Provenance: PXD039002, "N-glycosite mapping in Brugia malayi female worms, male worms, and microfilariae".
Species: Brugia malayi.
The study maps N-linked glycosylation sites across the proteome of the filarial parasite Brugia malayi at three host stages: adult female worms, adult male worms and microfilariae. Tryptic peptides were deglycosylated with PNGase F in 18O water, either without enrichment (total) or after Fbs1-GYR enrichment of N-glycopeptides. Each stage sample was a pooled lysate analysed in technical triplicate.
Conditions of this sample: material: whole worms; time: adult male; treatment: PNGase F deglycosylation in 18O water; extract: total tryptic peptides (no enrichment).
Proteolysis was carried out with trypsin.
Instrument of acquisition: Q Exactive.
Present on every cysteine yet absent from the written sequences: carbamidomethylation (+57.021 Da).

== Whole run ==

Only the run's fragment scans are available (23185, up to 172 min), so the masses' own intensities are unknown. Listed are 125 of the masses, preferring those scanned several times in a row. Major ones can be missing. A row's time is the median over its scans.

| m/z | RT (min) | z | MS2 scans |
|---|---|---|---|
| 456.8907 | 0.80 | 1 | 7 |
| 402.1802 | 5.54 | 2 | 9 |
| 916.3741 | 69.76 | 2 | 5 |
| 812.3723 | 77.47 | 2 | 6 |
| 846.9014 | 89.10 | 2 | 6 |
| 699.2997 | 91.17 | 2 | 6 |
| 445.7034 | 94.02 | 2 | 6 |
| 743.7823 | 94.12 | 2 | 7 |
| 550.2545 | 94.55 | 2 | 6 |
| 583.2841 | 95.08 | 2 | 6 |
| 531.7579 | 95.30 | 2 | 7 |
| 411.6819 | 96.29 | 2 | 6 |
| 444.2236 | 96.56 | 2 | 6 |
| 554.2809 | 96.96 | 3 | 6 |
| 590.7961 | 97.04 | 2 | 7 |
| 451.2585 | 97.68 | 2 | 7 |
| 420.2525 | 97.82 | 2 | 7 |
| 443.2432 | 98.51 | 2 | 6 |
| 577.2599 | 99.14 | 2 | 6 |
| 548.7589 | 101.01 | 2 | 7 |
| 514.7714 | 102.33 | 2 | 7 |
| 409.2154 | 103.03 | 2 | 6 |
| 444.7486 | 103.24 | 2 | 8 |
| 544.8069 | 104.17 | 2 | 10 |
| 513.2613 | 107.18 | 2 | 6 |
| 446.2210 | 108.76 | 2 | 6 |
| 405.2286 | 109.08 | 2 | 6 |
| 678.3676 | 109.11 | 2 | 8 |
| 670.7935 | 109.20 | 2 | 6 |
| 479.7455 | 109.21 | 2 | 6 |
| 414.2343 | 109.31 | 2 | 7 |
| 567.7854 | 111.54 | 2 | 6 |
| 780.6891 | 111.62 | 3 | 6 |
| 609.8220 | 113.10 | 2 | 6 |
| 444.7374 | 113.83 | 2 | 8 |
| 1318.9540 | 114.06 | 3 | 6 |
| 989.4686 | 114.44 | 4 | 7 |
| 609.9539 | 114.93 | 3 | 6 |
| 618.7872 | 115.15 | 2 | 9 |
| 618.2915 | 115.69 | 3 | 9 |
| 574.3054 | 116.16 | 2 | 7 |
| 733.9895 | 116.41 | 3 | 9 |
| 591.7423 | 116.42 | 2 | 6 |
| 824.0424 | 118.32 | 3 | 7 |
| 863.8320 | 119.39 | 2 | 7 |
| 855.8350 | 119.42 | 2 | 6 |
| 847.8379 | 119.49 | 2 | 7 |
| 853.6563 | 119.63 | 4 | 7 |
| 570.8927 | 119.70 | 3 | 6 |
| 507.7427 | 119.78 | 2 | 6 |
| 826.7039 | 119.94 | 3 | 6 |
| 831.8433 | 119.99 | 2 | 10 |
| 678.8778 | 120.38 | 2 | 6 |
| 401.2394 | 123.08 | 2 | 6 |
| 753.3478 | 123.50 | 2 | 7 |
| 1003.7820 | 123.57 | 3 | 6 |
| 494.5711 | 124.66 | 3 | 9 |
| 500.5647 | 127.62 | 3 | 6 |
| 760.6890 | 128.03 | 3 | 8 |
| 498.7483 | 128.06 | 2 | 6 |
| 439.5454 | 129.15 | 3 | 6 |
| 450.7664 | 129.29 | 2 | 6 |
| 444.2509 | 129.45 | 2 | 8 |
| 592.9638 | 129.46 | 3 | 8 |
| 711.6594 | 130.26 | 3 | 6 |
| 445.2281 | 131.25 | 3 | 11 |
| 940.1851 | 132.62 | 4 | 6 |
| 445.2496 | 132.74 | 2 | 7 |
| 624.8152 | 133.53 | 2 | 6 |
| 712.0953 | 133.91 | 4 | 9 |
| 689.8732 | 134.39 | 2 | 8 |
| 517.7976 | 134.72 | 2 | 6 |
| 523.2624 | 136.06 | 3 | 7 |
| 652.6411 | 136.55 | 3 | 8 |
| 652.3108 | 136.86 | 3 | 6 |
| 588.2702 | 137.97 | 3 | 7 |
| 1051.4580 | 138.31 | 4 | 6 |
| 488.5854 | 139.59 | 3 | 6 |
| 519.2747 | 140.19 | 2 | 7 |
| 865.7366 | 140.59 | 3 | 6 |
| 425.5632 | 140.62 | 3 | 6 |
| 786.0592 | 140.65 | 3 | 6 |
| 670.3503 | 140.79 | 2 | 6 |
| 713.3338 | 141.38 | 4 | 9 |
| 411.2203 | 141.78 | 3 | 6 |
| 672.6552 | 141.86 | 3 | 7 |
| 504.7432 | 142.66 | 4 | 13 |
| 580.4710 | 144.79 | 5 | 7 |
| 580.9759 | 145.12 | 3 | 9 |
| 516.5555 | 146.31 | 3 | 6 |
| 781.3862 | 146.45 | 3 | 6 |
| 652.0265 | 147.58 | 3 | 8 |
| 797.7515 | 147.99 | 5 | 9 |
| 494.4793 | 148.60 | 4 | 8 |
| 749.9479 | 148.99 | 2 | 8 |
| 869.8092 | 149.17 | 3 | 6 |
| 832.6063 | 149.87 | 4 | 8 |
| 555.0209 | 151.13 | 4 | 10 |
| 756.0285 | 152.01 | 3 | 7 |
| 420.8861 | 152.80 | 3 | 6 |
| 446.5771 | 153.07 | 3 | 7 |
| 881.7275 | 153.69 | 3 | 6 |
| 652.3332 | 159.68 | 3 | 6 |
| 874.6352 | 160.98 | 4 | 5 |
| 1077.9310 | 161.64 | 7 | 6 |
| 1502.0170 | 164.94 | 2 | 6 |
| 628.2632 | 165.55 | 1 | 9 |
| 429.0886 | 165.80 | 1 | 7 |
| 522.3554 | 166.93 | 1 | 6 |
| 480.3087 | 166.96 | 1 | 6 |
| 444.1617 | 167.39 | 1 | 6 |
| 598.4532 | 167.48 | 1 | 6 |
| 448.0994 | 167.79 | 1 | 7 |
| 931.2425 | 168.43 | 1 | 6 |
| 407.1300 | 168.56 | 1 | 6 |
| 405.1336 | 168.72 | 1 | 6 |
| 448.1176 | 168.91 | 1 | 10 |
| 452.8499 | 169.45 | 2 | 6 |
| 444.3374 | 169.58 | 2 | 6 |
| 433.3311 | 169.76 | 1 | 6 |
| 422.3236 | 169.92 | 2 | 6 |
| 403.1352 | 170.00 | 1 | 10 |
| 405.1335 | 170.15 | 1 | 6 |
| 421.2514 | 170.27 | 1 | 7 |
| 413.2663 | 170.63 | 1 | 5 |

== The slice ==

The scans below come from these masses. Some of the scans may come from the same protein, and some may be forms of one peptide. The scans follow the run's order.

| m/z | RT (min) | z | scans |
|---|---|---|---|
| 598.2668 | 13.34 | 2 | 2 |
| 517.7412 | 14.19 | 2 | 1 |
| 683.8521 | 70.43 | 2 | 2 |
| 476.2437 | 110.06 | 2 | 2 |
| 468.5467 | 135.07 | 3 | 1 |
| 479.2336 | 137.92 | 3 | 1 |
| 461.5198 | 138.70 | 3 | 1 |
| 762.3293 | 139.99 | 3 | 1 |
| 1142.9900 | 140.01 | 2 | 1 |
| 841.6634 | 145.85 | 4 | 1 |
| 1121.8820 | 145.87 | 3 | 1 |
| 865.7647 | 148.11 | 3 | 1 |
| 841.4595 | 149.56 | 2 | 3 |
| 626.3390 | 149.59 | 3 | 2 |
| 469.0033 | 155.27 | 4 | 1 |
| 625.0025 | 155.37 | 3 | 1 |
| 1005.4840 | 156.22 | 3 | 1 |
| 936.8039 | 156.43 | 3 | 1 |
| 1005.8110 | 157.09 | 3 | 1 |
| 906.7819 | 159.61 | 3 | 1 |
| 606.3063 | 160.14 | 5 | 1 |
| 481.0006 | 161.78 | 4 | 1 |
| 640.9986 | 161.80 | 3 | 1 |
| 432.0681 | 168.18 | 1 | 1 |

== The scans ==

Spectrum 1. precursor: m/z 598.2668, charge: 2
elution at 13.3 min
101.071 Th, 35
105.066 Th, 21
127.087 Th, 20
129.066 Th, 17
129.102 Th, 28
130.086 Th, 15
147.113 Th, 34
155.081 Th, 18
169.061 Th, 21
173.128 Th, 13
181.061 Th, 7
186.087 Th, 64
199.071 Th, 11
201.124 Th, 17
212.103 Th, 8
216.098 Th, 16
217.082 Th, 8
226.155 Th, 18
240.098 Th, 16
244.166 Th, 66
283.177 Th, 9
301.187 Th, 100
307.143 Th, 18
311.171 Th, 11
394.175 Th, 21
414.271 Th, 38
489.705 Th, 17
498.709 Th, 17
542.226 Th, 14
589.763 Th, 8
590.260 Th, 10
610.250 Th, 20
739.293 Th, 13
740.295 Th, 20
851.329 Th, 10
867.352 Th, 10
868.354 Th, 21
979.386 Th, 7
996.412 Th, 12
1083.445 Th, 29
Interpretation: ISQQESESCK
ID confidence: 99%
Protein: ATP-dependent 6-phosphofructokinase (Bm8557, A0A0H5S2N9)
Marked peaks: 147.113 -> y1, 307.143 -> y2, 394.175 -> y3, 610.250 -> y5, 739.293 -> y6, 867.352 -> y7, 201.124 -> b2, 129.102 -> y1-H2O, 130.086 -> y1-NH3, 311.171 -> b3-H2O, 173.128 -> a2, 301.187 -> a3, 101.071 -> immonium Q

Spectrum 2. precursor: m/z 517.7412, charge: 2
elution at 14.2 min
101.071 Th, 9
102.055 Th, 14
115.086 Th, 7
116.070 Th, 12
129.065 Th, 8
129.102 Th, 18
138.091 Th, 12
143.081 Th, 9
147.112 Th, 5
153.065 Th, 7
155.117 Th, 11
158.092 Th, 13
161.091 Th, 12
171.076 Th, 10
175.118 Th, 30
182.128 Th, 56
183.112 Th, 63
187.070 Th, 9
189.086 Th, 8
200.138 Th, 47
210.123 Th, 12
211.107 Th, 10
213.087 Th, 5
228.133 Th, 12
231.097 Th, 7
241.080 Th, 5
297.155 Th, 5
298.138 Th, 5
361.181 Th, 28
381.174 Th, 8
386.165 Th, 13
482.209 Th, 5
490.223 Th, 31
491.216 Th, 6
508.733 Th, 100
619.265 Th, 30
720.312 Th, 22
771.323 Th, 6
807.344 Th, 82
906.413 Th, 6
Interpretation: QVSTEEGER
ID confidence: 99%
Protein: BMA-RAB-6.2 (bma-rab-6.1, A0A0I9N546)
Marked peaks: 175.118 -> y1, 361.181 -> y3, 490.223 -> y4, 619.265 -> y5, 720.312 -> y6, 807.344 -> y7, 906.413 -> y8, 228.133 -> b2, 158.092 -> y1-NH3, 210.123 -> b2-H2O, 211.107 -> b2-NH3, 297.155 -> b3-H2O, 298.138 -> b3-NH3, 101.071 -> a1, 200.138 -> a2, 508.733 -> parent-H2O²⁺, 161.091 -> ST-CO internal, 171.076 -> ST-H2O internal, 187.070 -> EG internal, 189.086 -> ST internal, 213.087 -> TE-H2O internal, 231.097 -> TE internal, 102.055 -> immonium E

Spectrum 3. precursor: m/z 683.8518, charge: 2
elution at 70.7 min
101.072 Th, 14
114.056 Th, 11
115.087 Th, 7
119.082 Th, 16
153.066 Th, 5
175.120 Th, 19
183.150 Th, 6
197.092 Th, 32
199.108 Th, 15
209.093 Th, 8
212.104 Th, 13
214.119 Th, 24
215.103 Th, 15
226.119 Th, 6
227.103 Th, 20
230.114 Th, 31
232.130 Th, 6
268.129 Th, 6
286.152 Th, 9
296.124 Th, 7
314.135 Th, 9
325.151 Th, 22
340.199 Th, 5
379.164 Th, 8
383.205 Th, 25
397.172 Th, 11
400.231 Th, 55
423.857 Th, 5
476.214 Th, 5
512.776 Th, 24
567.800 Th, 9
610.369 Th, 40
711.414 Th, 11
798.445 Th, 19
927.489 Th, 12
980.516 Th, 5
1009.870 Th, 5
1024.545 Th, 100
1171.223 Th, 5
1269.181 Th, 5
Interpretation: [+42.0106]-ATQPESTPIPQR
ID confidence: 99%
Protein: ATP-dependent 6-phosphofructokinase (Bm8557, A0A0H5S2N9)
Marked peaks: 175.120 -> y1, 400.231 -> y3, 610.369 -> y5, 711.414 -> y6, 798.445 -> y7, 927.489 -> y8, 1024.545 -> y9, 512.776 -> y9²⁺, 114.056 -> b1, 215.103 -> b2, 286.152 -> y2-NH3, 383.205 -> y3-NH3, 567.800 -> y10-H2O²⁺, 197.092 -> b2-H2O, 325.151 -> b3-H2O, 199.108 -> TP internal, 209.093 -> PE-H2O internal, 212.104 -> TQ-H2O internal, 226.119 -> QP internal, 227.103 -> PE internal, 230.114 -> TQ internal, 296.124 -> PES-H2O internal, 314.135 -> PES internal, 101.072 -> immonium Q

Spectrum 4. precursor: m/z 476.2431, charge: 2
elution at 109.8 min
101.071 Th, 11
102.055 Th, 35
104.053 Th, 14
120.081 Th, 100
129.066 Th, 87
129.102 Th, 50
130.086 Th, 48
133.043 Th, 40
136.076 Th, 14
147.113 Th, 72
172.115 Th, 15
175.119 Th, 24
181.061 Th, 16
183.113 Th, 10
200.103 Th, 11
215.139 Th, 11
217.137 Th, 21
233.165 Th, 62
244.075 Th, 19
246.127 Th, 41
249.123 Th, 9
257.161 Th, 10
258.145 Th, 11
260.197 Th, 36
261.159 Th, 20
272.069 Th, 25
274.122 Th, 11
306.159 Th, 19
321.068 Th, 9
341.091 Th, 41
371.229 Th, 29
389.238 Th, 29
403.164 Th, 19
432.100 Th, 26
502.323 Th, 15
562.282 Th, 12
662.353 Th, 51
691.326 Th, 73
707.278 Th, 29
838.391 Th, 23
Interpretation: LFEESAQK
ID confidence: 99%
Protein: Elongation factor Tu, mitochondrial (Bma-tufm-1, A0A4E9F3W6)
Marked peaks: 147.113 -> y1, 562.282 -> y5, 691.326 -> y6, 838.391 -> y7, 261.159 -> b2, 129.102 -> y1-H2O, 130.086 -> y1-NH3, 257.161 -> y2-H2O, 258.145 -> y2-NH3, 233.165 -> a2, 101.071 -> immonium Q, 102.055 -> immonium E, 120.081 -> immonium F

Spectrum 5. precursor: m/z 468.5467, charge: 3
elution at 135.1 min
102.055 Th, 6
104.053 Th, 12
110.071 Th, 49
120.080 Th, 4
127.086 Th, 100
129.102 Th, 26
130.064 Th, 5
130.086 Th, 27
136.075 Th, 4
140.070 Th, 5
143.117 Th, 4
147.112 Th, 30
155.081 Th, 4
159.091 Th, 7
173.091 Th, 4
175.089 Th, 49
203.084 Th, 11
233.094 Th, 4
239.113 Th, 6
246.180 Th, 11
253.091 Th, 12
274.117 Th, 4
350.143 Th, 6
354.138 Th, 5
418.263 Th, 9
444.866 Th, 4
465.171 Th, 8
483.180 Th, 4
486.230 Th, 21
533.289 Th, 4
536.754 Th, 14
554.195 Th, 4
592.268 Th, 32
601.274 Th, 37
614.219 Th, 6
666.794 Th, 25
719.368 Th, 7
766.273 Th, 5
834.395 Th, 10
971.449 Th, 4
Interpretation: AMETHDWDTAVK
ID confidence: 99%
Protein: ATP-dependent 6-phosphofructokinase (Bm8557, A0A0H5S2N9)
Marked peaks: 147.112 -> y1, 246.180 -> y2, 418.263 -> y4, 533.289 -> y5, 719.368 -> y6, 834.395 -> y7, 971.449 -> y8, 486.230 -> y8²⁺, 536.754 -> y9²⁺, 601.274 -> y10²⁺, 666.794 -> y11²⁺, 444.866 -> y11³⁺, 203.084 -> b2, 129.102 -> y1-H2O, 130.086 -> y1-NH3, 592.268 -> y10-H2O²⁺, 175.089 -> a2, 155.081 -> TA-H2O internal, 173.091 -> TA internal, 239.113 -> TH internal, 253.091 -> HD internal, 354.138 -> THD internal, 483.180 -> ETHD internal, 554.195 -> HDWD internal, 102.055 -> immonium E, 104.053 -> immonium M, 110.071 -> immonium H, 159.091 -> immonium W

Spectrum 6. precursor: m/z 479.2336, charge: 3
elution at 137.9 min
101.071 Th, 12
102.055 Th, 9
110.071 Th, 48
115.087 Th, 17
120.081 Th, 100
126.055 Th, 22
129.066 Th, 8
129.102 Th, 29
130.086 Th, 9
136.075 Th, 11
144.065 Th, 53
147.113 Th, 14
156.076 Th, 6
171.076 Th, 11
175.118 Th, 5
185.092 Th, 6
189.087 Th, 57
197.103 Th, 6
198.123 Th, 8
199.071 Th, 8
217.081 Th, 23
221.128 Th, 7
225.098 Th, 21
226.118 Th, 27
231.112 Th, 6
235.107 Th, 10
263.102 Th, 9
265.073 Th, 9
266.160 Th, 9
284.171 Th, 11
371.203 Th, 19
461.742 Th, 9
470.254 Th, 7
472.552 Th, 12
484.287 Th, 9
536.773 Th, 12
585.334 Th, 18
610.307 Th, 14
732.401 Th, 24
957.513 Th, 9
Interpretation: DTFDPQFTISHK
ID confidence: 99%
Protein: Bm8085 (Bm8085, A0A0J9XMG5)
Marked peaks: 147.113 -> y1, 284.171 -> y2, 371.203 -> y3, 484.287 -> y4, 585.334 -> y5, 732.401 -> y6, 957.513 -> y8, 536.773 -> y9²⁺, 610.307 -> y10²⁺, 217.081 -> b2, 129.102 -> y1-H2O, 130.086 -> y1-NH3, 266.160 -> y2-H2O, 470.254 -> y8-H2O²⁺, 199.071 -> b2-H2O, 189.087 -> a2, 197.103 -> SH-CO internal, 198.123 -> PQ-CO internal, 225.098 -> SH internal, 226.118 -> PQ internal, 235.107 -> FD-CO internal, 263.102 -> FD internal, 101.071 -> immonium Q, 110.071 -> immonium H, 120.081 -> immonium F

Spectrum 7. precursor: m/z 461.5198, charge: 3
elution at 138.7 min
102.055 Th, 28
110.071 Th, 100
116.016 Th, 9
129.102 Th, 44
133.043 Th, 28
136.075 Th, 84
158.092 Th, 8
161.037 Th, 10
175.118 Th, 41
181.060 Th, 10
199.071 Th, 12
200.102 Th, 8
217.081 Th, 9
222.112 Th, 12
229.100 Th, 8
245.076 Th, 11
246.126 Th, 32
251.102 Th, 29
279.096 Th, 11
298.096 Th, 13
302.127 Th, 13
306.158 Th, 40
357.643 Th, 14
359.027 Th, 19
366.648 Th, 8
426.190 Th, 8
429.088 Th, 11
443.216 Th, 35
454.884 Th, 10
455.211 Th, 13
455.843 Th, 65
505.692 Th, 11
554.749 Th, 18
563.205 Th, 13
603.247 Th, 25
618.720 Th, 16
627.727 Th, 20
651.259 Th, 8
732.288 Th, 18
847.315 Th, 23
Interpretation: KEDYDECHMR
ID confidence: 99%
Protein: Hexokinase (Bm4678, A0A0K0JFP3)
Marked peaks: 175.118 -> y1, 306.158 -> y2, 443.216 -> y3, 222.112 -> y3²⁺, 603.247 -> y4, 302.127 -> y4²⁺, 732.288 -> y5, 366.648 -> y5²⁺, 847.315 -> y6, 505.692 -> y7²⁺, 563.205 -> y8²⁺, 627.727 -> y9²⁺, 651.259 -> b5, 158.092 -> y1-NH3, 426.190 -> y3-NH3, 357.643 -> y5-H2O²⁺, 618.720 -> y9-H2O²⁺, 455.843 -> parent-NH3³⁺, 217.081 -> ED-CO internal, 245.076 -> ED internal, 251.102 -> DY-CO internal, 279.096 -> DY internal, 298.096 -> CH internal, 102.055 -> immonium E, 110.071 -> immonium H, 133.043 -> immonium C(cam), 136.075 -> immonium Y

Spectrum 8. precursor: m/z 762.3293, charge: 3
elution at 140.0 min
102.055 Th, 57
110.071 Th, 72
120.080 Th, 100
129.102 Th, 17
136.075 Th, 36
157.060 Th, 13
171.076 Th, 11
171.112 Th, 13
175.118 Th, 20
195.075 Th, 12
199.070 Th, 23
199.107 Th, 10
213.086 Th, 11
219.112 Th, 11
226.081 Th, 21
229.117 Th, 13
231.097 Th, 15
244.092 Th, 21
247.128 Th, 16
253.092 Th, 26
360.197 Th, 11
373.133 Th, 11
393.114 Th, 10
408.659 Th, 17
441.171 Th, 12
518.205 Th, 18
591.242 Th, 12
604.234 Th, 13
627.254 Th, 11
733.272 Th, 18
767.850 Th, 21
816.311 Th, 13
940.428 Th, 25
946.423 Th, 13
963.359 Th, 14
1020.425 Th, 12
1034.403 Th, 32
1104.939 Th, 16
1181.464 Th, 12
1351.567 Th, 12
Interpretation: HDSTYETEAFAVTDVENELD
ID confidence: 90%
Protein: ATP-dependent 6-phosphofructokinase (Bm8557, A0A0H5S2N9)
Marked peaks: 247.128 -> y2, 253.092 -> b2, 441.171 -> b4, 604.234 -> b5, 733.272 -> b6, 963.359 -> b8, 1034.403 -> b9, 1181.464 -> b10, 591.242 -> b10²⁺, 1351.567 -> b12, 229.117 -> y2-H2O, 816.311 -> b7-H2O, 408.659 -> b7-H2O²⁺, 171.112 -> AV internal, 213.086 -> ET-H2O internal, 219.112 -> AF internal, 226.081 -> EN-H2O internal, 231.097 -> ET internal, 244.092 -> EN internal, 373.133 -> ENE internal, 102.055 -> immonium E, 110.071 -> immonium H, 120.080 -> immonium F, 136.075 -> immonium Y

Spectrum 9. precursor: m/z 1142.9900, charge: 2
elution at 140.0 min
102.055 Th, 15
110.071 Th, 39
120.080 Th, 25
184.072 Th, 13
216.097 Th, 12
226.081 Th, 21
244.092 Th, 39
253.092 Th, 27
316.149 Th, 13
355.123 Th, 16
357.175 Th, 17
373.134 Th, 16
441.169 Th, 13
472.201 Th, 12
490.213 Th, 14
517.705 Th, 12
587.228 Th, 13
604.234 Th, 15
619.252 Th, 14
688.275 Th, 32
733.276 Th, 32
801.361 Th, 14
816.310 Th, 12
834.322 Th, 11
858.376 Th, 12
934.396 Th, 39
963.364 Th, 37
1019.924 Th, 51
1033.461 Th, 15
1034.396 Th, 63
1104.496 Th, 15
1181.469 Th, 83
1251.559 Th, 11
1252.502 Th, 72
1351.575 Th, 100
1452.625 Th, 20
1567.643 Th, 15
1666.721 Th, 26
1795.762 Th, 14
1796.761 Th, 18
Same neutral mass as scan 8, at another charge and at about the same time. The peaks in common include scan 8's b2, b4, b5, b6, b8, b9, b10 and b12.
Interpretation: HDSTYETEAFAVTDVENELD
ID confidence: 99%
Protein: ATP-dependent 6-phosphofructokinase (Bm8557, A0A0H5S2N9)
Marked peaks: 490.213 -> y4, 619.252 -> y5, 934.396 -> y8, 1033.461 -> y9, 1104.496 -> y10, 1251.559 -> y11, 253.092 -> b2, 441.169 -> b4, 604.234 -> b5, 733.276 -> b6, 834.322 -> b7, 963.364 -> b8, 1034.396 -> b9, 1181.469 -> b10, 1252.502 -> b11, 1351.575 -> b12, 1452.625 -> b13, 1567.643 -> b14, 1666.721 -> b15, 1795.762 -> b16, 1019.924 -> b18²⁺, 472.201 -> y4-H2O, 816.310 -> b7-H2O, 216.097 -> EN-CO internal, 226.081 -> EN-H2O internal, 244.092 -> EN internal, 316.149 -> VTD internal, 355.123 -> ENE-H2O internal, 357.175 -> NEL internal, 373.134 -> ENE internal, 102.055 -> immonium E, 110.071 -> immonium H, 120.080 -> immonium F, 1796.761 -> b16 13C

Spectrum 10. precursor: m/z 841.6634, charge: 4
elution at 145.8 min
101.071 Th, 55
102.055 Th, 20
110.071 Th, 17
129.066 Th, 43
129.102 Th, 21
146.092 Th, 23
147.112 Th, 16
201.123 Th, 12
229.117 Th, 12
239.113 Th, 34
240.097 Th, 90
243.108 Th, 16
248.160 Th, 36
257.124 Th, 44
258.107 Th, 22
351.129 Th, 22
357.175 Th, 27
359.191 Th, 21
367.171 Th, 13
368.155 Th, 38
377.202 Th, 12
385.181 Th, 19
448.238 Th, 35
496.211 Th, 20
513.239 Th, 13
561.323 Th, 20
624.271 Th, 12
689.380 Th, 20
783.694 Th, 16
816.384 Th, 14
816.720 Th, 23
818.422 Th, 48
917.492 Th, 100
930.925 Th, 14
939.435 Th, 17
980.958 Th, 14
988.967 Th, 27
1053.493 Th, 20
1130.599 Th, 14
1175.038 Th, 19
Interpretation: QQQQQQQQQQQHVTMVEQNVVEQIAETK
ID confidence: 99%
Protein: Hexokinase (Bm4678, A0A0K0JFP3)
Marked peaks: 147.112 -> y1, 248.160 -> y2, 377.202 -> y3, 448.238 -> y4, 561.323 -> y5, 689.380 -> y6, 818.422 -> y7, 917.492 -> y8, 1130.599 -> y10, 257.124 -> b2, 385.181 -> b3, 513.239 -> b4, 939.435 -> b15²⁺, 988.967 -> b16²⁺, 1053.493 -> b17²⁺, 129.102 -> y1-H2O, 359.191 -> y3-H2O, 239.113 -> b2-H2O, 240.097 -> b2-NH3, 367.171 -> b3-H2O, 368.155 -> b3-NH3, 496.211 -> b4-NH3, 624.271 -> b5-NH3, 930.925 -> b15-NH3²⁺, 101.071 -> a1, 201.123 -> VT internal, 229.117 -> VE internal, 243.108 -> QN internal, 258.107 -> EQ internal, 357.175 -> VEQ internal, 102.055 -> immonium E, 110.071 -> immonium H

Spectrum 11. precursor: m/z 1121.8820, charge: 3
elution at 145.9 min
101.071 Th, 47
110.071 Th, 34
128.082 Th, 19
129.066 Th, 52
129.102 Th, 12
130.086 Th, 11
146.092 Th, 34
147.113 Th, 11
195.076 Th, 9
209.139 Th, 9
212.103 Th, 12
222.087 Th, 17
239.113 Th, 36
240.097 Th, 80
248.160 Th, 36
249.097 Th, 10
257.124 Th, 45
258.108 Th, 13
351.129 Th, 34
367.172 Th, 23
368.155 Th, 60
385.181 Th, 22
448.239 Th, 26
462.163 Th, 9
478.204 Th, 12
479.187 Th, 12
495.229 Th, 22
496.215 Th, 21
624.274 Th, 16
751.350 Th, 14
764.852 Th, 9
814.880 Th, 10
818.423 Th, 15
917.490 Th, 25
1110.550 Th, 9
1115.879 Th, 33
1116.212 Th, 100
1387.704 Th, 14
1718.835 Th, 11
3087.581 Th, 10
The same neutral mass as scan 10, in a different charge state and at about the same time. The peaks in common include that scan's b2, b3, y1, y2, y4, y7 and y8.
Interpretation: QQQQQQQQQQQHVTMVEQNVVEQIAETK
ID confidence: 90%
Protein: Hexokinase (Bm4678, A0A0K0JFP3)
Marked peaks: 147.113 -> y1, 248.160 -> y2, 448.239 -> y4, 818.423 -> y7, 917.490 -> y8, 1387.704 -> y12, 257.124 -> b2, 385.181 -> b3, 129.102 -> y1-H2O, 130.086 -> y1-NH3, 239.113 -> b2-H2O, 240.097 -> b2-NH3, 367.172 -> b3-H2O, 368.155 -> b3-NH3, 495.229 -> b4-H2O, 496.215 -> b4-NH3, 624.274 -> b5-NH3, 751.350 -> b6-H2O, 764.852 -> b12-H2O²⁺, 814.880 -> b13-NH3²⁺, 101.071 -> a1, 1115.879 -> parent-H2O³⁺, 1116.212 -> parent-NH3³⁺, 258.108 -> EQ internal, 110.071 -> immonium H

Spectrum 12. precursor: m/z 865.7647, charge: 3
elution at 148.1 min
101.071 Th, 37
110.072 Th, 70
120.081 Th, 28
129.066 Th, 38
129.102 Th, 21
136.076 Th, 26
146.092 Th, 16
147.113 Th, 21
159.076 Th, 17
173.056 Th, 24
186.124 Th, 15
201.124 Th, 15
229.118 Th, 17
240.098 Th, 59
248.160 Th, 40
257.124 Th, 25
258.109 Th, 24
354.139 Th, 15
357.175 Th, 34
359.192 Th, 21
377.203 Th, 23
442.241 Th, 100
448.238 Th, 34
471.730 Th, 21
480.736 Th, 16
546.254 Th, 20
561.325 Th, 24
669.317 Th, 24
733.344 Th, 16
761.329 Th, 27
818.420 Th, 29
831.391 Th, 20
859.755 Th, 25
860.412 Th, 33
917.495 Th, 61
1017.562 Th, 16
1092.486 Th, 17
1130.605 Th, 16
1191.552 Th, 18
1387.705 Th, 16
Against scan 11, this peptide measures about 768.35 Da lighter. Recurring here: scan 11's b2, y1, y2, y4, y7, y8 and y12.
Interpretation: QQQQQHVTMVEQNVVEQIAETK
ID confidence: 99%
Protein: Hexokinase (Bm4678, A0A0K0JFP3)
Marked peaks: 147.113 -> y1, 248.160 -> y2, 377.203 -> y3, 448.238 -> y4, 561.325 -> y5, 818.420 -> y7, 917.495 -> y8, 1130.605 -> y10, 1387.705 -> y12, 257.124 -> b2, 669.317 -> b11²⁺, 733.344 -> b12²⁺, 129.102 -> y1-H2O, 359.192 -> y3-H2O, 240.098 -> b2-NH3, 761.329 -> b6-NH3, 480.736 -> b8-H2O²⁺, 1092.486 -> b9-NH3, 546.254 -> b9-H2O²⁺, 1191.552 -> b10-NH3, 831.391 -> b14-NH3²⁺, 101.071 -> a1, 859.755 -> parent-H2O³⁺, 201.124 -> VT internal, 229.118 -> VE internal, 258.109 -> EQ internal, 357.175 -> VEQ internal, 110.072 -> immonium H

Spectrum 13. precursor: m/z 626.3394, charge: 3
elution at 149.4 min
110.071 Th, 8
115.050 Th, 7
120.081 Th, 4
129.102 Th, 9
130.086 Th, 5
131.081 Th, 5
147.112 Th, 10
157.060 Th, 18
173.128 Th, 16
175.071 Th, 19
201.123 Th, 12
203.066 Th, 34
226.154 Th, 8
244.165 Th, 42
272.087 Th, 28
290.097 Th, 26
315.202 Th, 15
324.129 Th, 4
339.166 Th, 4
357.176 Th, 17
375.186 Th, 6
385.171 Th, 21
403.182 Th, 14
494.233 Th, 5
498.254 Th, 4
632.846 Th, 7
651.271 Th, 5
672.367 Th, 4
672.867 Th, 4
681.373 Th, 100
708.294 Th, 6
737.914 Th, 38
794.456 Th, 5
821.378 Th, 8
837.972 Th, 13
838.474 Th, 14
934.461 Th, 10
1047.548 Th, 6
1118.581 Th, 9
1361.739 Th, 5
Interpretation: SDSIIPTEGHEGILIAPK
ID confidence: 90%
Protein: ATP-dependent 6-phosphofructokinase (Bm8557, A0A0H5S2N9)
Marked peaks: 147.112 -> y1, 244.165 -> y2, 315.202 -> y3, 632.846 -> y12²⁺, 1361.739 -> y13, 681.373 -> y13²⁺, 737.914 -> y14²⁺, 794.456 -> y15²⁺, 837.972 -> y16²⁺, 203.066 -> b2, 290.097 -> b3, 403.182 -> b4, 129.102 -> y1-H2O, 130.086 -> y1-NH3, 226.154 -> y2-H2O, 672.367 -> y13-H2O²⁺, 272.087 -> b3-H2O, 385.171 -> b4-H2O, 498.254 -> b5-H2O, 175.071 -> a2, 375.186 -> a4, 173.128 -> SI-CO internal, 201.123 -> SI internal, 324.129 -> EGH internal, 651.271 -> PTEGHE internal, 110.071 -> immonium H, 672.867 -> y13-H2O²⁺ 13C, 838.474 -> y16²⁺ 13C

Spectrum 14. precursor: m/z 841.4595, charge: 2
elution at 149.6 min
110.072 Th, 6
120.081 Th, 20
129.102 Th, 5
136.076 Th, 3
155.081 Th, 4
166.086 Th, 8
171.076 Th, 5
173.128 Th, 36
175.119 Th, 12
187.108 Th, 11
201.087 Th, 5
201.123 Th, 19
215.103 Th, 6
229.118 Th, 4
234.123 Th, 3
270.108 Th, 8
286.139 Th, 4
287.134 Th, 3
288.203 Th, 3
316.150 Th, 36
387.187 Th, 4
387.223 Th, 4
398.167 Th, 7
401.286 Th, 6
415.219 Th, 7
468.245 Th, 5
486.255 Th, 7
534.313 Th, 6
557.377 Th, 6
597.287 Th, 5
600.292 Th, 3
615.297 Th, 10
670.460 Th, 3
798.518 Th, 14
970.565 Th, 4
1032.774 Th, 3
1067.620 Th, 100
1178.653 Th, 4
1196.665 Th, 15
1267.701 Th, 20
Interpretation: SLDVAEPGDQLGVLLR
ID confidence: 99%
Protein: Elongation factor Tu, mitochondrial (Bma-tufm-1, A0A4E9F3W6)
Marked peaks: 175.119 -> y1, 288.203 -> y2, 401.286 -> y3, 557.377 -> y5, 670.460 -> y6, 798.518 -> y7, 970.565 -> y9, 1067.620 -> y10, 534.313 -> y10²⁺, 1196.665 -> y11, 1267.701 -> y12, 201.123 -> b2, 316.150 -> b3, 415.219 -> b4, 486.255 -> b5, 615.297 -> b6, 1178.653 -> y11-H2O, 468.245 -> b5-H2O, 597.287 -> b6-H2O, 173.128 -> a2, 387.223 -> a4, 155.081 -> PG internal, 187.108 -> DV-CO internal, 201.087 -> AE internal, 215.103 -> DV internal, 229.118 -> LD internal, 270.108 -> PGD internal, 286.139 -> DVA internal, 398.167 -> PGDQ internal

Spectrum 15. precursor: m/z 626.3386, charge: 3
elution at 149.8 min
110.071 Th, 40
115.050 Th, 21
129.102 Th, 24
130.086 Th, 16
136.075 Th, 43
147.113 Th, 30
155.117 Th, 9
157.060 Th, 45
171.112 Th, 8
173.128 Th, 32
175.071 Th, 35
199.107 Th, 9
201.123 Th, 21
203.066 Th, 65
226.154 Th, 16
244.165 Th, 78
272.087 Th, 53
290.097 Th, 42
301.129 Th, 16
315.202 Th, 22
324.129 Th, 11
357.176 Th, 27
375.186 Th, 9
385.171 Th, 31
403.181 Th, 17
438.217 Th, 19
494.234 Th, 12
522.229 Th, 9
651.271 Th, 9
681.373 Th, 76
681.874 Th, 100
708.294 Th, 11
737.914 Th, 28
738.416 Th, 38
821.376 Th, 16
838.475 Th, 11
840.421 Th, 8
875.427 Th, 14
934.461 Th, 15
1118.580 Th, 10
The same precursor as scan 13 and at about the same time. The peaks in common include that scan's b2, b3, b4, y1, y2, y3, y13²⁺ and y14²⁺.
Interpretation: SDSIIPTEGHEGILIAPK
ID confidence: 90%
Protein: ATP-dependent 6-phosphofructokinase (Bm8557, A0A0H5S2N9)
Marked peaks: 147.113 -> y1, 244.165 -> y2, 315.202 -> y3, 681.373 -> y13²⁺, 737.914 -> y14²⁺, 203.066 -> b2, 290.097 -> b3, 403.181 -> b4, 129.102 -> y1-H2O, 130.086 -> y1-NH3, 226.154 -> y2-H2O, 272.087 -> b3-H2O, 385.171 -> b4-H2O, 175.071 -> a2, 375.186 -> a4, 171.112 -> GI internal, 173.128 -> SI-CO internal, 199.107 -> PT internal, 201.123 -> SI internal, 324.129 -> EGH internal, 522.229 -> PTEGH internal, 651.271 -> PTEGHE internal, 110.071 -> immonium H, 681.874 -> y13²⁺ 13C, 738.416 -> y14²⁺ 13C

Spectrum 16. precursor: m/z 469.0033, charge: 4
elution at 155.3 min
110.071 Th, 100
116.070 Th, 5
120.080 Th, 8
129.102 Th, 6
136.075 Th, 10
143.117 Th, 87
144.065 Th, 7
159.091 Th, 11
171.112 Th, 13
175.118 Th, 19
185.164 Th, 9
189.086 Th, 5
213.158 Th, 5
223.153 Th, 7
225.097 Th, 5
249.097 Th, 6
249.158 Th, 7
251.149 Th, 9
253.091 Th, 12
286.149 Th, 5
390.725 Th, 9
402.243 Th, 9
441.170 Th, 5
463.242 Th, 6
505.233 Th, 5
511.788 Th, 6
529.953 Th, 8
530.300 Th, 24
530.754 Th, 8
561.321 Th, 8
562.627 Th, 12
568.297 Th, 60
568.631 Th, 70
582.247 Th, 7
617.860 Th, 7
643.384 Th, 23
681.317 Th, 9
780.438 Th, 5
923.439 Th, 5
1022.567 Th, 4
Interpretation: GLDTDHLVIEHIQVQR
ID confidence: 99%
Protein: Large ribosomal subunit protein uL22 (bma-rpl-17, A0A0K0JP61)
Marked peaks: 175.118 -> y1, 402.243 -> y3, 530.300 -> y4, 643.384 -> y5, 780.438 -> y6, 390.725 -> y6²⁺, 1022.567 -> y8, 511.788 -> y8²⁺, 561.321 -> y9²⁺, 617.860 -> y10²⁺, 529.953 -> y13³⁺, 568.297 -> y14³⁺, 171.112 -> b2, 286.149 -> y2-NH3, 143.117 -> a2, 185.164 -> LV-CO internal, 213.158 -> LV internal, 223.153 -> HL-CO internal, 225.097 -> DH-CO internal, 251.149 -> HL internal, 253.091 -> DH internal, 110.071 -> immonium H, 568.631 -> y14³⁺ 13C

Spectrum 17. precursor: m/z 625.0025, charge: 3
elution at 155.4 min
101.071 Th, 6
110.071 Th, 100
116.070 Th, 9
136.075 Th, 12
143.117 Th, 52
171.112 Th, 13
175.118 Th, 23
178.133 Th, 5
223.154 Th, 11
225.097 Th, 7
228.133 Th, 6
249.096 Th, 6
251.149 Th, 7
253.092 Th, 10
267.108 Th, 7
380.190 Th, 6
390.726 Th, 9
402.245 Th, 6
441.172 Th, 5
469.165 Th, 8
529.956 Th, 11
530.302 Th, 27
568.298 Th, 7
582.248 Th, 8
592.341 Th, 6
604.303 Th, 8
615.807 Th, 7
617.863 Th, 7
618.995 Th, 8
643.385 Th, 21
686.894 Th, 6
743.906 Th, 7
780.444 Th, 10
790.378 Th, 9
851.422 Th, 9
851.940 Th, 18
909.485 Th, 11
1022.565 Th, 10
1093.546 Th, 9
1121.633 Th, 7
The same neutral mass as scan 16, at another charge and at about the same time. The peaks in common include scan 16's y4, y5, y6, y6²⁺, y8, y10²⁺, y13³⁺ and y14³⁺.
Interpretation: GLDTDHLVIEHIQVQR
ID confidence: 99%
Protein: Large ribosomal subunit protein uL22 (bma-rpl-17, A0A0K0JP61)
Marked peaks: 175.118 -> y1, 402.245 -> y3, 530.302 -> y4, 643.385 -> y5, 780.444 -> y6, 390.726 -> y6²⁺, 909.485 -> y7, 1022.565 -> y8, 1121.633 -> y9, 617.863 -> y10²⁺, 743.906 -> y12²⁺, 529.956 -> y13³⁺, 851.940 -> y14²⁺, 568.298 -> y14³⁺, 171.112 -> b2, 851.422 -> b8, 1093.546 -> b10, 615.807 -> b11²⁺, 143.117 -> a2, 618.995 -> parent-H2O³⁺, 223.154 -> HL-CO internal, 225.097 -> DH-CO internal, 228.133 -> QV internal, 249.096 -> EH-H2O internal, 251.149 -> HL internal, 253.092 -> DH internal, 267.108 -> EH internal, 380.190 -> IEH internal, 469.165 -> DTDH internal, 101.071 -> immonium Q, 110.071 -> immonium H

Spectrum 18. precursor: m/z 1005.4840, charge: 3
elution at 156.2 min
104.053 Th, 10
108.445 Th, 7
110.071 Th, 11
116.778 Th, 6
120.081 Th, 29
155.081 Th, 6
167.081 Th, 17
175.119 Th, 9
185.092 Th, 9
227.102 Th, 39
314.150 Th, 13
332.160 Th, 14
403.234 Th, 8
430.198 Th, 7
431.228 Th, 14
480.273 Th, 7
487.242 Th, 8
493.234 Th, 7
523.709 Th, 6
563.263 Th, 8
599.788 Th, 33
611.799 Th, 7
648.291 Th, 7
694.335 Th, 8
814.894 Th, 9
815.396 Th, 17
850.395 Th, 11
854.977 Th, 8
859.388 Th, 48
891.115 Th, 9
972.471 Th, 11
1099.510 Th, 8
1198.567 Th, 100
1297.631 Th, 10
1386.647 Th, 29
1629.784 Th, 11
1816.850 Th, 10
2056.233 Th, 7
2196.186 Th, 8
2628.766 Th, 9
Interpretation: GLEGGPENSTISMLPSFVPELPNGTEEGR
ID confidence: 90%
Protein: Hexokinase (Bm4678, A0A0K0JFP3)
Marked peaks: 175.119 -> y1, 648.291 -> y6, 859.388 -> y8, 430.198 -> y8²⁺, 972.471 -> y9, 1198.567 -> y11, 599.788 -> y11²⁺, 1297.631 -> y12, 814.894 -> y15²⁺, 1386.647 -> b14, 1816.850 -> b18, 493.234 -> b6-H2O, 155.081 -> GP internal, 167.081 -> PS-H2O internal, 185.092 -> PS internal, 227.102 -> PE internal, 314.150 -> ISM-H2O internal, 332.160 -> ISM internal, 431.228 -> PSFV internal, 104.053 -> immonium M, 120.081 -> immonium F, 815.396 -> y15²⁺ 13C

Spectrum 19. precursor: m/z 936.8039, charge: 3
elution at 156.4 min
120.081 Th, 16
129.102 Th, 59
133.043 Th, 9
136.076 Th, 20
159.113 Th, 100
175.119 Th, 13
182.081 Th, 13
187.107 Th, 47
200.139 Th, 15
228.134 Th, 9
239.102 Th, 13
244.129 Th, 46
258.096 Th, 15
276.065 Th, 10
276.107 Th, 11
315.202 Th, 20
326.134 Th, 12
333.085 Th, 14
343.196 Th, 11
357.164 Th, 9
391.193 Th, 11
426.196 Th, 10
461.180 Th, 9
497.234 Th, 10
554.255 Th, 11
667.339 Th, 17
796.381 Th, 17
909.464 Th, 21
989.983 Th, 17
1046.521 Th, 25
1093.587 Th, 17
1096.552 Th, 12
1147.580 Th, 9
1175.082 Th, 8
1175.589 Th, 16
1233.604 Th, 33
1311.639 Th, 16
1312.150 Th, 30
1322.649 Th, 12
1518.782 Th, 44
Interpretation: SVGVN[+0.9840]GTVICDGKPVNDALIELYSER picked at isotope +2
ID confidence: 90%
Protein: Bm8085 (Bm8085, A0A0J9XMG5)
Marked peaks: 175.119 -> y1, 391.193 -> y3, 554.255 -> y4, 667.339 -> y5, 796.381 -> y6, 909.464 -> y7, 1093.587 -> y9, 1322.649 -> y11, 1518.782 -> y13, 989.983 -> y17²⁺, 1046.521 -> y18²⁺, 1175.082 -> y21²⁺, 187.107 -> b2, 244.129 -> b3, 343.196 -> b4, 497.234 -> b6-H2O, 159.113 -> a2, 315.202 -> a4, 276.065 -> CD internal, 333.085 -> CDG internal, 426.196 -> PVND internal, 461.180 -> CDGK internal, 133.043 -> immonium C(cam), 136.076 -> immonium Y, 1175.589 -> y21²⁺ 13C

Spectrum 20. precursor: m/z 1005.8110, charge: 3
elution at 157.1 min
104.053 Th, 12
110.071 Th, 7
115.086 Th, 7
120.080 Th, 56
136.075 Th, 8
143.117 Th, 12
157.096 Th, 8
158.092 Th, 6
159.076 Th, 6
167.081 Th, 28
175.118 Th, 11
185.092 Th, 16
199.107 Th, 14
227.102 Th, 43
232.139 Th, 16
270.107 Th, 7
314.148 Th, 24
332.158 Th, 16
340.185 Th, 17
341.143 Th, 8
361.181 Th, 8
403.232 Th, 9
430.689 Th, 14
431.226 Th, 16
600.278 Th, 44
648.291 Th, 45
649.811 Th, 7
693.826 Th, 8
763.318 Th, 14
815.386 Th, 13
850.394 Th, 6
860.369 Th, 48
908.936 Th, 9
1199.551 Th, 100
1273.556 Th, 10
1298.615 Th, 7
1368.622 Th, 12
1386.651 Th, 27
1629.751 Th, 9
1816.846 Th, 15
Compared with scan 18, the neutral mass is about 0.98 Da heavier. Shared peaks include that scan's b14, y1 and y6. Shifted by that mass, divided by the ion's charge: scan 18's y8 to 860.369, y8²⁺ to 430.689, y11 to 1199.551, y11²⁺ to 600.278, y12 to 1298.615.
Interpretation: GLEGGPENSTISMLPSFVPELPN[+0.9840]GTEEGR
ID confidence: 90%
Protein: Hexokinase (Bm4678, A0A0K0JFP3)
Marked peaks: 175.118 -> y1, 232.139 -> y2, 361.181 -> y3, 648.291 -> y6, 763.318 -> y7, 860.369 -> y8, 430.689 -> y8²⁺, 1199.551 -> y11, 600.278 -> y11²⁺, 1298.615 -> y12, 649.811 -> y12²⁺, 815.386 -> y15²⁺, 1273.556 -> b13, 1386.651 -> b14, 158.092 -> y1-NH3, 143.117 -> a2, 157.096 -> PS-CO internal, 159.076 -> GT internal, 167.081 -> PS-H2O internal, 185.092 -> PS internal, 199.107 -> PE-CO internal, 227.102 -> PE internal, 270.107 -> PN[+0.9840]G internal, 314.148 -> PSF-H2O internal, 332.158 -> PSF internal, 340.185 -> PEL internal, 341.143 -> PEN internal, 431.226 -> PSFV internal, 104.053 -> immonium M, 120.080 -> immonium F

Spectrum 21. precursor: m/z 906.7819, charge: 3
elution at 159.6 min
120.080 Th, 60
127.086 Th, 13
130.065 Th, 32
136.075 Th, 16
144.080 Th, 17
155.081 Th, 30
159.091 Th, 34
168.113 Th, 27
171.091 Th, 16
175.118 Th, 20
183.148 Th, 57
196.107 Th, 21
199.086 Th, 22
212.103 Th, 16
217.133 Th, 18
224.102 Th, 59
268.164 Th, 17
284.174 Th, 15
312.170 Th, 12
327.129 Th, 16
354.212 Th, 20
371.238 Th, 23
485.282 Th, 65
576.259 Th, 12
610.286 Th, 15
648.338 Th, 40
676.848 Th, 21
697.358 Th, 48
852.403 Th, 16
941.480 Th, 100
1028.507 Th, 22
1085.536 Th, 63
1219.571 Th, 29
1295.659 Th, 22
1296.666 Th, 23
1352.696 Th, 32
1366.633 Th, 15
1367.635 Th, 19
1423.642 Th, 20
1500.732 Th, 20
Interpretation: none found

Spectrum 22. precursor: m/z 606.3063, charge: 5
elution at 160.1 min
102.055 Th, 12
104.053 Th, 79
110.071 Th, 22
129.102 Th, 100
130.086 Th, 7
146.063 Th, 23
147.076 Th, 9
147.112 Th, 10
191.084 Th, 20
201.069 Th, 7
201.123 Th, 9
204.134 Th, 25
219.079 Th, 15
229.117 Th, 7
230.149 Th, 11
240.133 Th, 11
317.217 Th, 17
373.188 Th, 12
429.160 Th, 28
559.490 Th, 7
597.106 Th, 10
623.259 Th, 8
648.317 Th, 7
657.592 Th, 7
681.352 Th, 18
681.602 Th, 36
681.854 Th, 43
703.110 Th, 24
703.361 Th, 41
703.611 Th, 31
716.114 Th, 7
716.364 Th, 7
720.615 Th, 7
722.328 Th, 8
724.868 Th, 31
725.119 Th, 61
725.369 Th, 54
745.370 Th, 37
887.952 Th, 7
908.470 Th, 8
Interpretation: MSSPCHVEVILSEKEEVVTKPTDDIGK
ID confidence: 90%
Protein: Large ribosomal subunit protein uL22 (bma-rpl-17, A0A0K0JP61)
Marked peaks: 147.112 -> y1, 204.134 -> y2, 317.217 -> y3, 648.317 -> y6, 745.370 -> y7, 373.188 -> y7²⁺, 887.952 -> y16²⁺, 219.079 -> b2, 129.102 -> y1-H2O, 130.086 -> y1-NH3, 201.069 -> b2-H2O, 191.084 -> a2, 429.160 -> PTDD internal, 623.259 -> PCHVE internal, 722.328 -> PCHVEV internal, 102.055 -> immonium E, 104.053 -> immonium M, 110.071 -> immonium H

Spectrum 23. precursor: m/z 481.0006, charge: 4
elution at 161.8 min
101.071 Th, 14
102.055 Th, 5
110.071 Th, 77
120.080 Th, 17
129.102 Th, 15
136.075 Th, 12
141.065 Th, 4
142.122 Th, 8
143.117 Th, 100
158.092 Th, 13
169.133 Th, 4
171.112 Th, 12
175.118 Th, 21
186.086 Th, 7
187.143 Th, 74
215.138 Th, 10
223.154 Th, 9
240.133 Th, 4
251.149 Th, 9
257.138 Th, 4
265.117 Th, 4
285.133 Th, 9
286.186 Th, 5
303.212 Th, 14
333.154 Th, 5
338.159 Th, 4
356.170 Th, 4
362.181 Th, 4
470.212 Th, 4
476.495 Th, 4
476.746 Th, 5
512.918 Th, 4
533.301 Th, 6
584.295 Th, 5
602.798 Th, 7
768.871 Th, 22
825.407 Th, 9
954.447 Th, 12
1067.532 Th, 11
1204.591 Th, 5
Interpretation: GITINAFHLEYETEKR
ID confidence: 99%
Protein: Elongation factor Tu, mitochondrial (Bma-tufm-1, A0A4E9F3W6)
Marked peaks: 175.118 -> y1, 303.212 -> y2, 533.301 -> y4, 825.407 -> y6, 954.447 -> y7, 1067.532 -> y8, 1204.591 -> y9, 602.798 -> y9²⁺, 768.871 -> y12²⁺, 512.918 -> y12³⁺, 584.295 -> y14³⁺, 171.112 -> b2, 158.092 -> y1-NH3, 286.186 -> y2-NH3, 143.117 -> a2, 476.495 -> parent-H2O⁴⁺, 476.746 -> parent-NH3⁴⁺, 186.086 -> NA internal, 187.143 -> IT-CO internal, 215.138 -> IT internal, 223.154 -> HL-CO internal, 251.149 -> HL internal, 257.138 -> FH-CO internal, 285.133 -> FH internal, 333.154 -> NAF internal, 356.170 -> AFH internal, 470.212 -> NAFH internal, 102.055 -> immonium E, 110.071 -> immonium H, 120.080 -> immonium F, 136.075 -> immonium Y

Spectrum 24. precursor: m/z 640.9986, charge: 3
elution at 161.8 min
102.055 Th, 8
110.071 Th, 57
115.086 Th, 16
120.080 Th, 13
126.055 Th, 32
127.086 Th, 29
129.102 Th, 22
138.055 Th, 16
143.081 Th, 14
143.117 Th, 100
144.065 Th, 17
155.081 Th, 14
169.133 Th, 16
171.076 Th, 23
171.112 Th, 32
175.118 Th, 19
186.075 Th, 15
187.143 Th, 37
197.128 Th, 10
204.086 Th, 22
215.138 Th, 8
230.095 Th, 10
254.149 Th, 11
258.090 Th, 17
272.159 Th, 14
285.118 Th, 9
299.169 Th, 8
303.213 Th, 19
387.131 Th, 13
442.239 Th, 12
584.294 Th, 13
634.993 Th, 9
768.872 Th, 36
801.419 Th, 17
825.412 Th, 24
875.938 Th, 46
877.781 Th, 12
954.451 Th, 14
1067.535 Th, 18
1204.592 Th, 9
Same neutral mass as scan 23, at another charge and at about the same time. The peaks in common include that scan's y1, y2, y6, y7, y8, y9, y12²⁺ and y14³⁺.
Interpretation: GITINAFHLEYETEKR
ID confidence: 99%
Protein: Elongation factor Tu, mitochondrial (Bma-tufm-1, A0A4E9F3W6)
Marked peaks: 175.118 -> y1, 303.213 -> y2, 825.412 -> y6, 954.451 -> y7, 1067.535 -> y8, 1204.592 -> y9, 768.872 -> y12²⁺, 875.938 -> y14²⁺, 584.294 -> y14³⁺, 171.112 -> b2, 272.159 -> b3, 254.149 -> b3-H2O, 143.117 -> a2, 634.993 -> parent-H2O³⁺, 187.143 -> IT-CO internal, 197.128 -> IT-H2O internal, 215.138 -> IT internal, 299.169 -> INA internal, 102.055 -> immonium E, 110.071 -> immonium H, 120.080 -> immonium F

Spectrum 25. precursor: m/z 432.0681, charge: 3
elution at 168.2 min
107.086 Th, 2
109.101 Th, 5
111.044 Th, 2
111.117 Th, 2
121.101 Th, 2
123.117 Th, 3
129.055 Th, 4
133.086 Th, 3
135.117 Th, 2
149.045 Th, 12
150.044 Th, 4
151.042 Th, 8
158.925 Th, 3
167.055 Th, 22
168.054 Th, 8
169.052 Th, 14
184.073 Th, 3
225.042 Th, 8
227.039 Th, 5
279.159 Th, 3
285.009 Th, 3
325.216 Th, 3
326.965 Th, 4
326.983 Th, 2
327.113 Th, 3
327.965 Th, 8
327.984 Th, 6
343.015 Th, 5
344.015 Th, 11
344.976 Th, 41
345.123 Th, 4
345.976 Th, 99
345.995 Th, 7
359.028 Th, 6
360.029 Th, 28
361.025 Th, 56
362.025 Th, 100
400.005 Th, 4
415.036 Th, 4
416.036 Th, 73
Interpretation: not identified

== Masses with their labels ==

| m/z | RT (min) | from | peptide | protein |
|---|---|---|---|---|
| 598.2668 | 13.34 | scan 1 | ISQQESESCK | ATP-dependent 6-phosphofructokinase (A0A0H5S2N9) |
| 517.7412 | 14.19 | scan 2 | QVSTEEGER | bma-rab-6.1 |
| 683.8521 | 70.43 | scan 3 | [+42.0106]-ATQPESTPIPQR | ATP-dependent 6-phosphofructokinase (A0A0H5S2N9) |
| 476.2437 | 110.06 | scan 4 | LFEESAQK | Bma-tufm-1 |
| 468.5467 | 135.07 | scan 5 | AMETHDWDTAVK | ATP-dependent 6-phosphofructokinase (A0A0H5S2N9) |
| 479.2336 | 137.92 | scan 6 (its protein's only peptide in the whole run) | DTFDPQFTISHK | Bm8085 (A0A0J9XMG5) (rests on one peptide) |
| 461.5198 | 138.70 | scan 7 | KEDYDECHMR | Bm4678 |
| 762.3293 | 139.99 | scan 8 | HDSTYETEAFAVTDVENELD | ATP-dependent 6-phosphofructokinase (A0A0H5S2N9) |
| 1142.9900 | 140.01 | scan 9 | HDSTYETEAFAVTDVENELD | ATP-dependent 6-phosphofructokinase (A0A0H5S2N9) |
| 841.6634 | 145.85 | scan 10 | QQQQQQQQQQQHVTMVEQNVVEQIAETK | Bm4678 |
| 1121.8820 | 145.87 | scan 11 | QQQQQQQQQQQHVTMVEQNVVEQIAETK | Bm4678 |
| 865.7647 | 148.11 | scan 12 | QQQQQHVTMVEQNVVEQIAETK | Bm4678 |
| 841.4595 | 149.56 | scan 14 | SLDVAEPGDQLGVLLR | Bma-tufm-1 |
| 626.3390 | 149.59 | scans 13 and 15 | SDSIIPTEGHEGILIAPK | ATP-dependent 6-phosphofructokinase (A0A0H5S2N9) |
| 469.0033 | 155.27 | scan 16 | GLDTDHLVIEHIQVQR | bma-rpl-17 |
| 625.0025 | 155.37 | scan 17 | GLDTDHLVIEHIQVQR | bma-rpl-17 |
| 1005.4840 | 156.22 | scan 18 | GLEGGPENSTISMLPSFVPELPNGTEEGR | Bm4678 |
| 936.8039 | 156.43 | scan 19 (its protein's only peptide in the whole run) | SVGVN[+0.9840]GTVICDGKPVNDALIELYSER picked at isotope +2 | Bm8085 (A0A0J9XMG5) (rests on one peptide) |
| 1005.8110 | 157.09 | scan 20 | GLEGGPENSTISMLPSFVPELPN[+0.9840]GTEEGR | Bm4678 |
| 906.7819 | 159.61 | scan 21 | unknown | - |
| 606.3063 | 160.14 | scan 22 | MSSPCHVEVILSEKEEVVTKPTDDIGK | bma-rpl-17 |
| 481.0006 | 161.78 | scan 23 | GITINAFHLEYETEKR | Bma-tufm-1 |
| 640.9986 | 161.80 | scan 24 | GITINAFHLEYETEKR | Bma-tufm-1 |
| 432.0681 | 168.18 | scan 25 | unknown | - |

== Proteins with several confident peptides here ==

- Scans 1, 3, 5, 8, 9, 13 and 15: 5 peptides of ATP-dependent 6-phosphofructokinase (Bm8557, A0A0H5S2N9). These scans cover residues 2-13, 63-80, 214-223, 430-441 and 830-849 of its 849 residues.
- Scans 4, 14, 23 and 24: 3 peptides of Elongation factor Tu, mitochondrial (Bma-tufm-1, A0A4E9F3W6). These scans cover residues 104-119, 313-328 and 495-502 of its 502 residues.
- Scans 6 and 19: 2 peptides of Bm8085 (Bm8085, A0A0J9XMG5). These scans cover residues 25-50 and 79-90 of its 139 residues.
- Scans 7, 10, 11, 12, 18 and 20: 4 peptides of Hexokinase (Bm4678, A0A0K0JFP3). These scans cover residues 21-30, 83-111 and 504-531 of its 572 residues.
- Scans 16, 17 and 22: 2 peptides of Large ribosomal subunit protein uL22 (bma-rpl-17, A0A0K0JP61). These scans cover residues 108-123 and 142-168 of its 186 residues.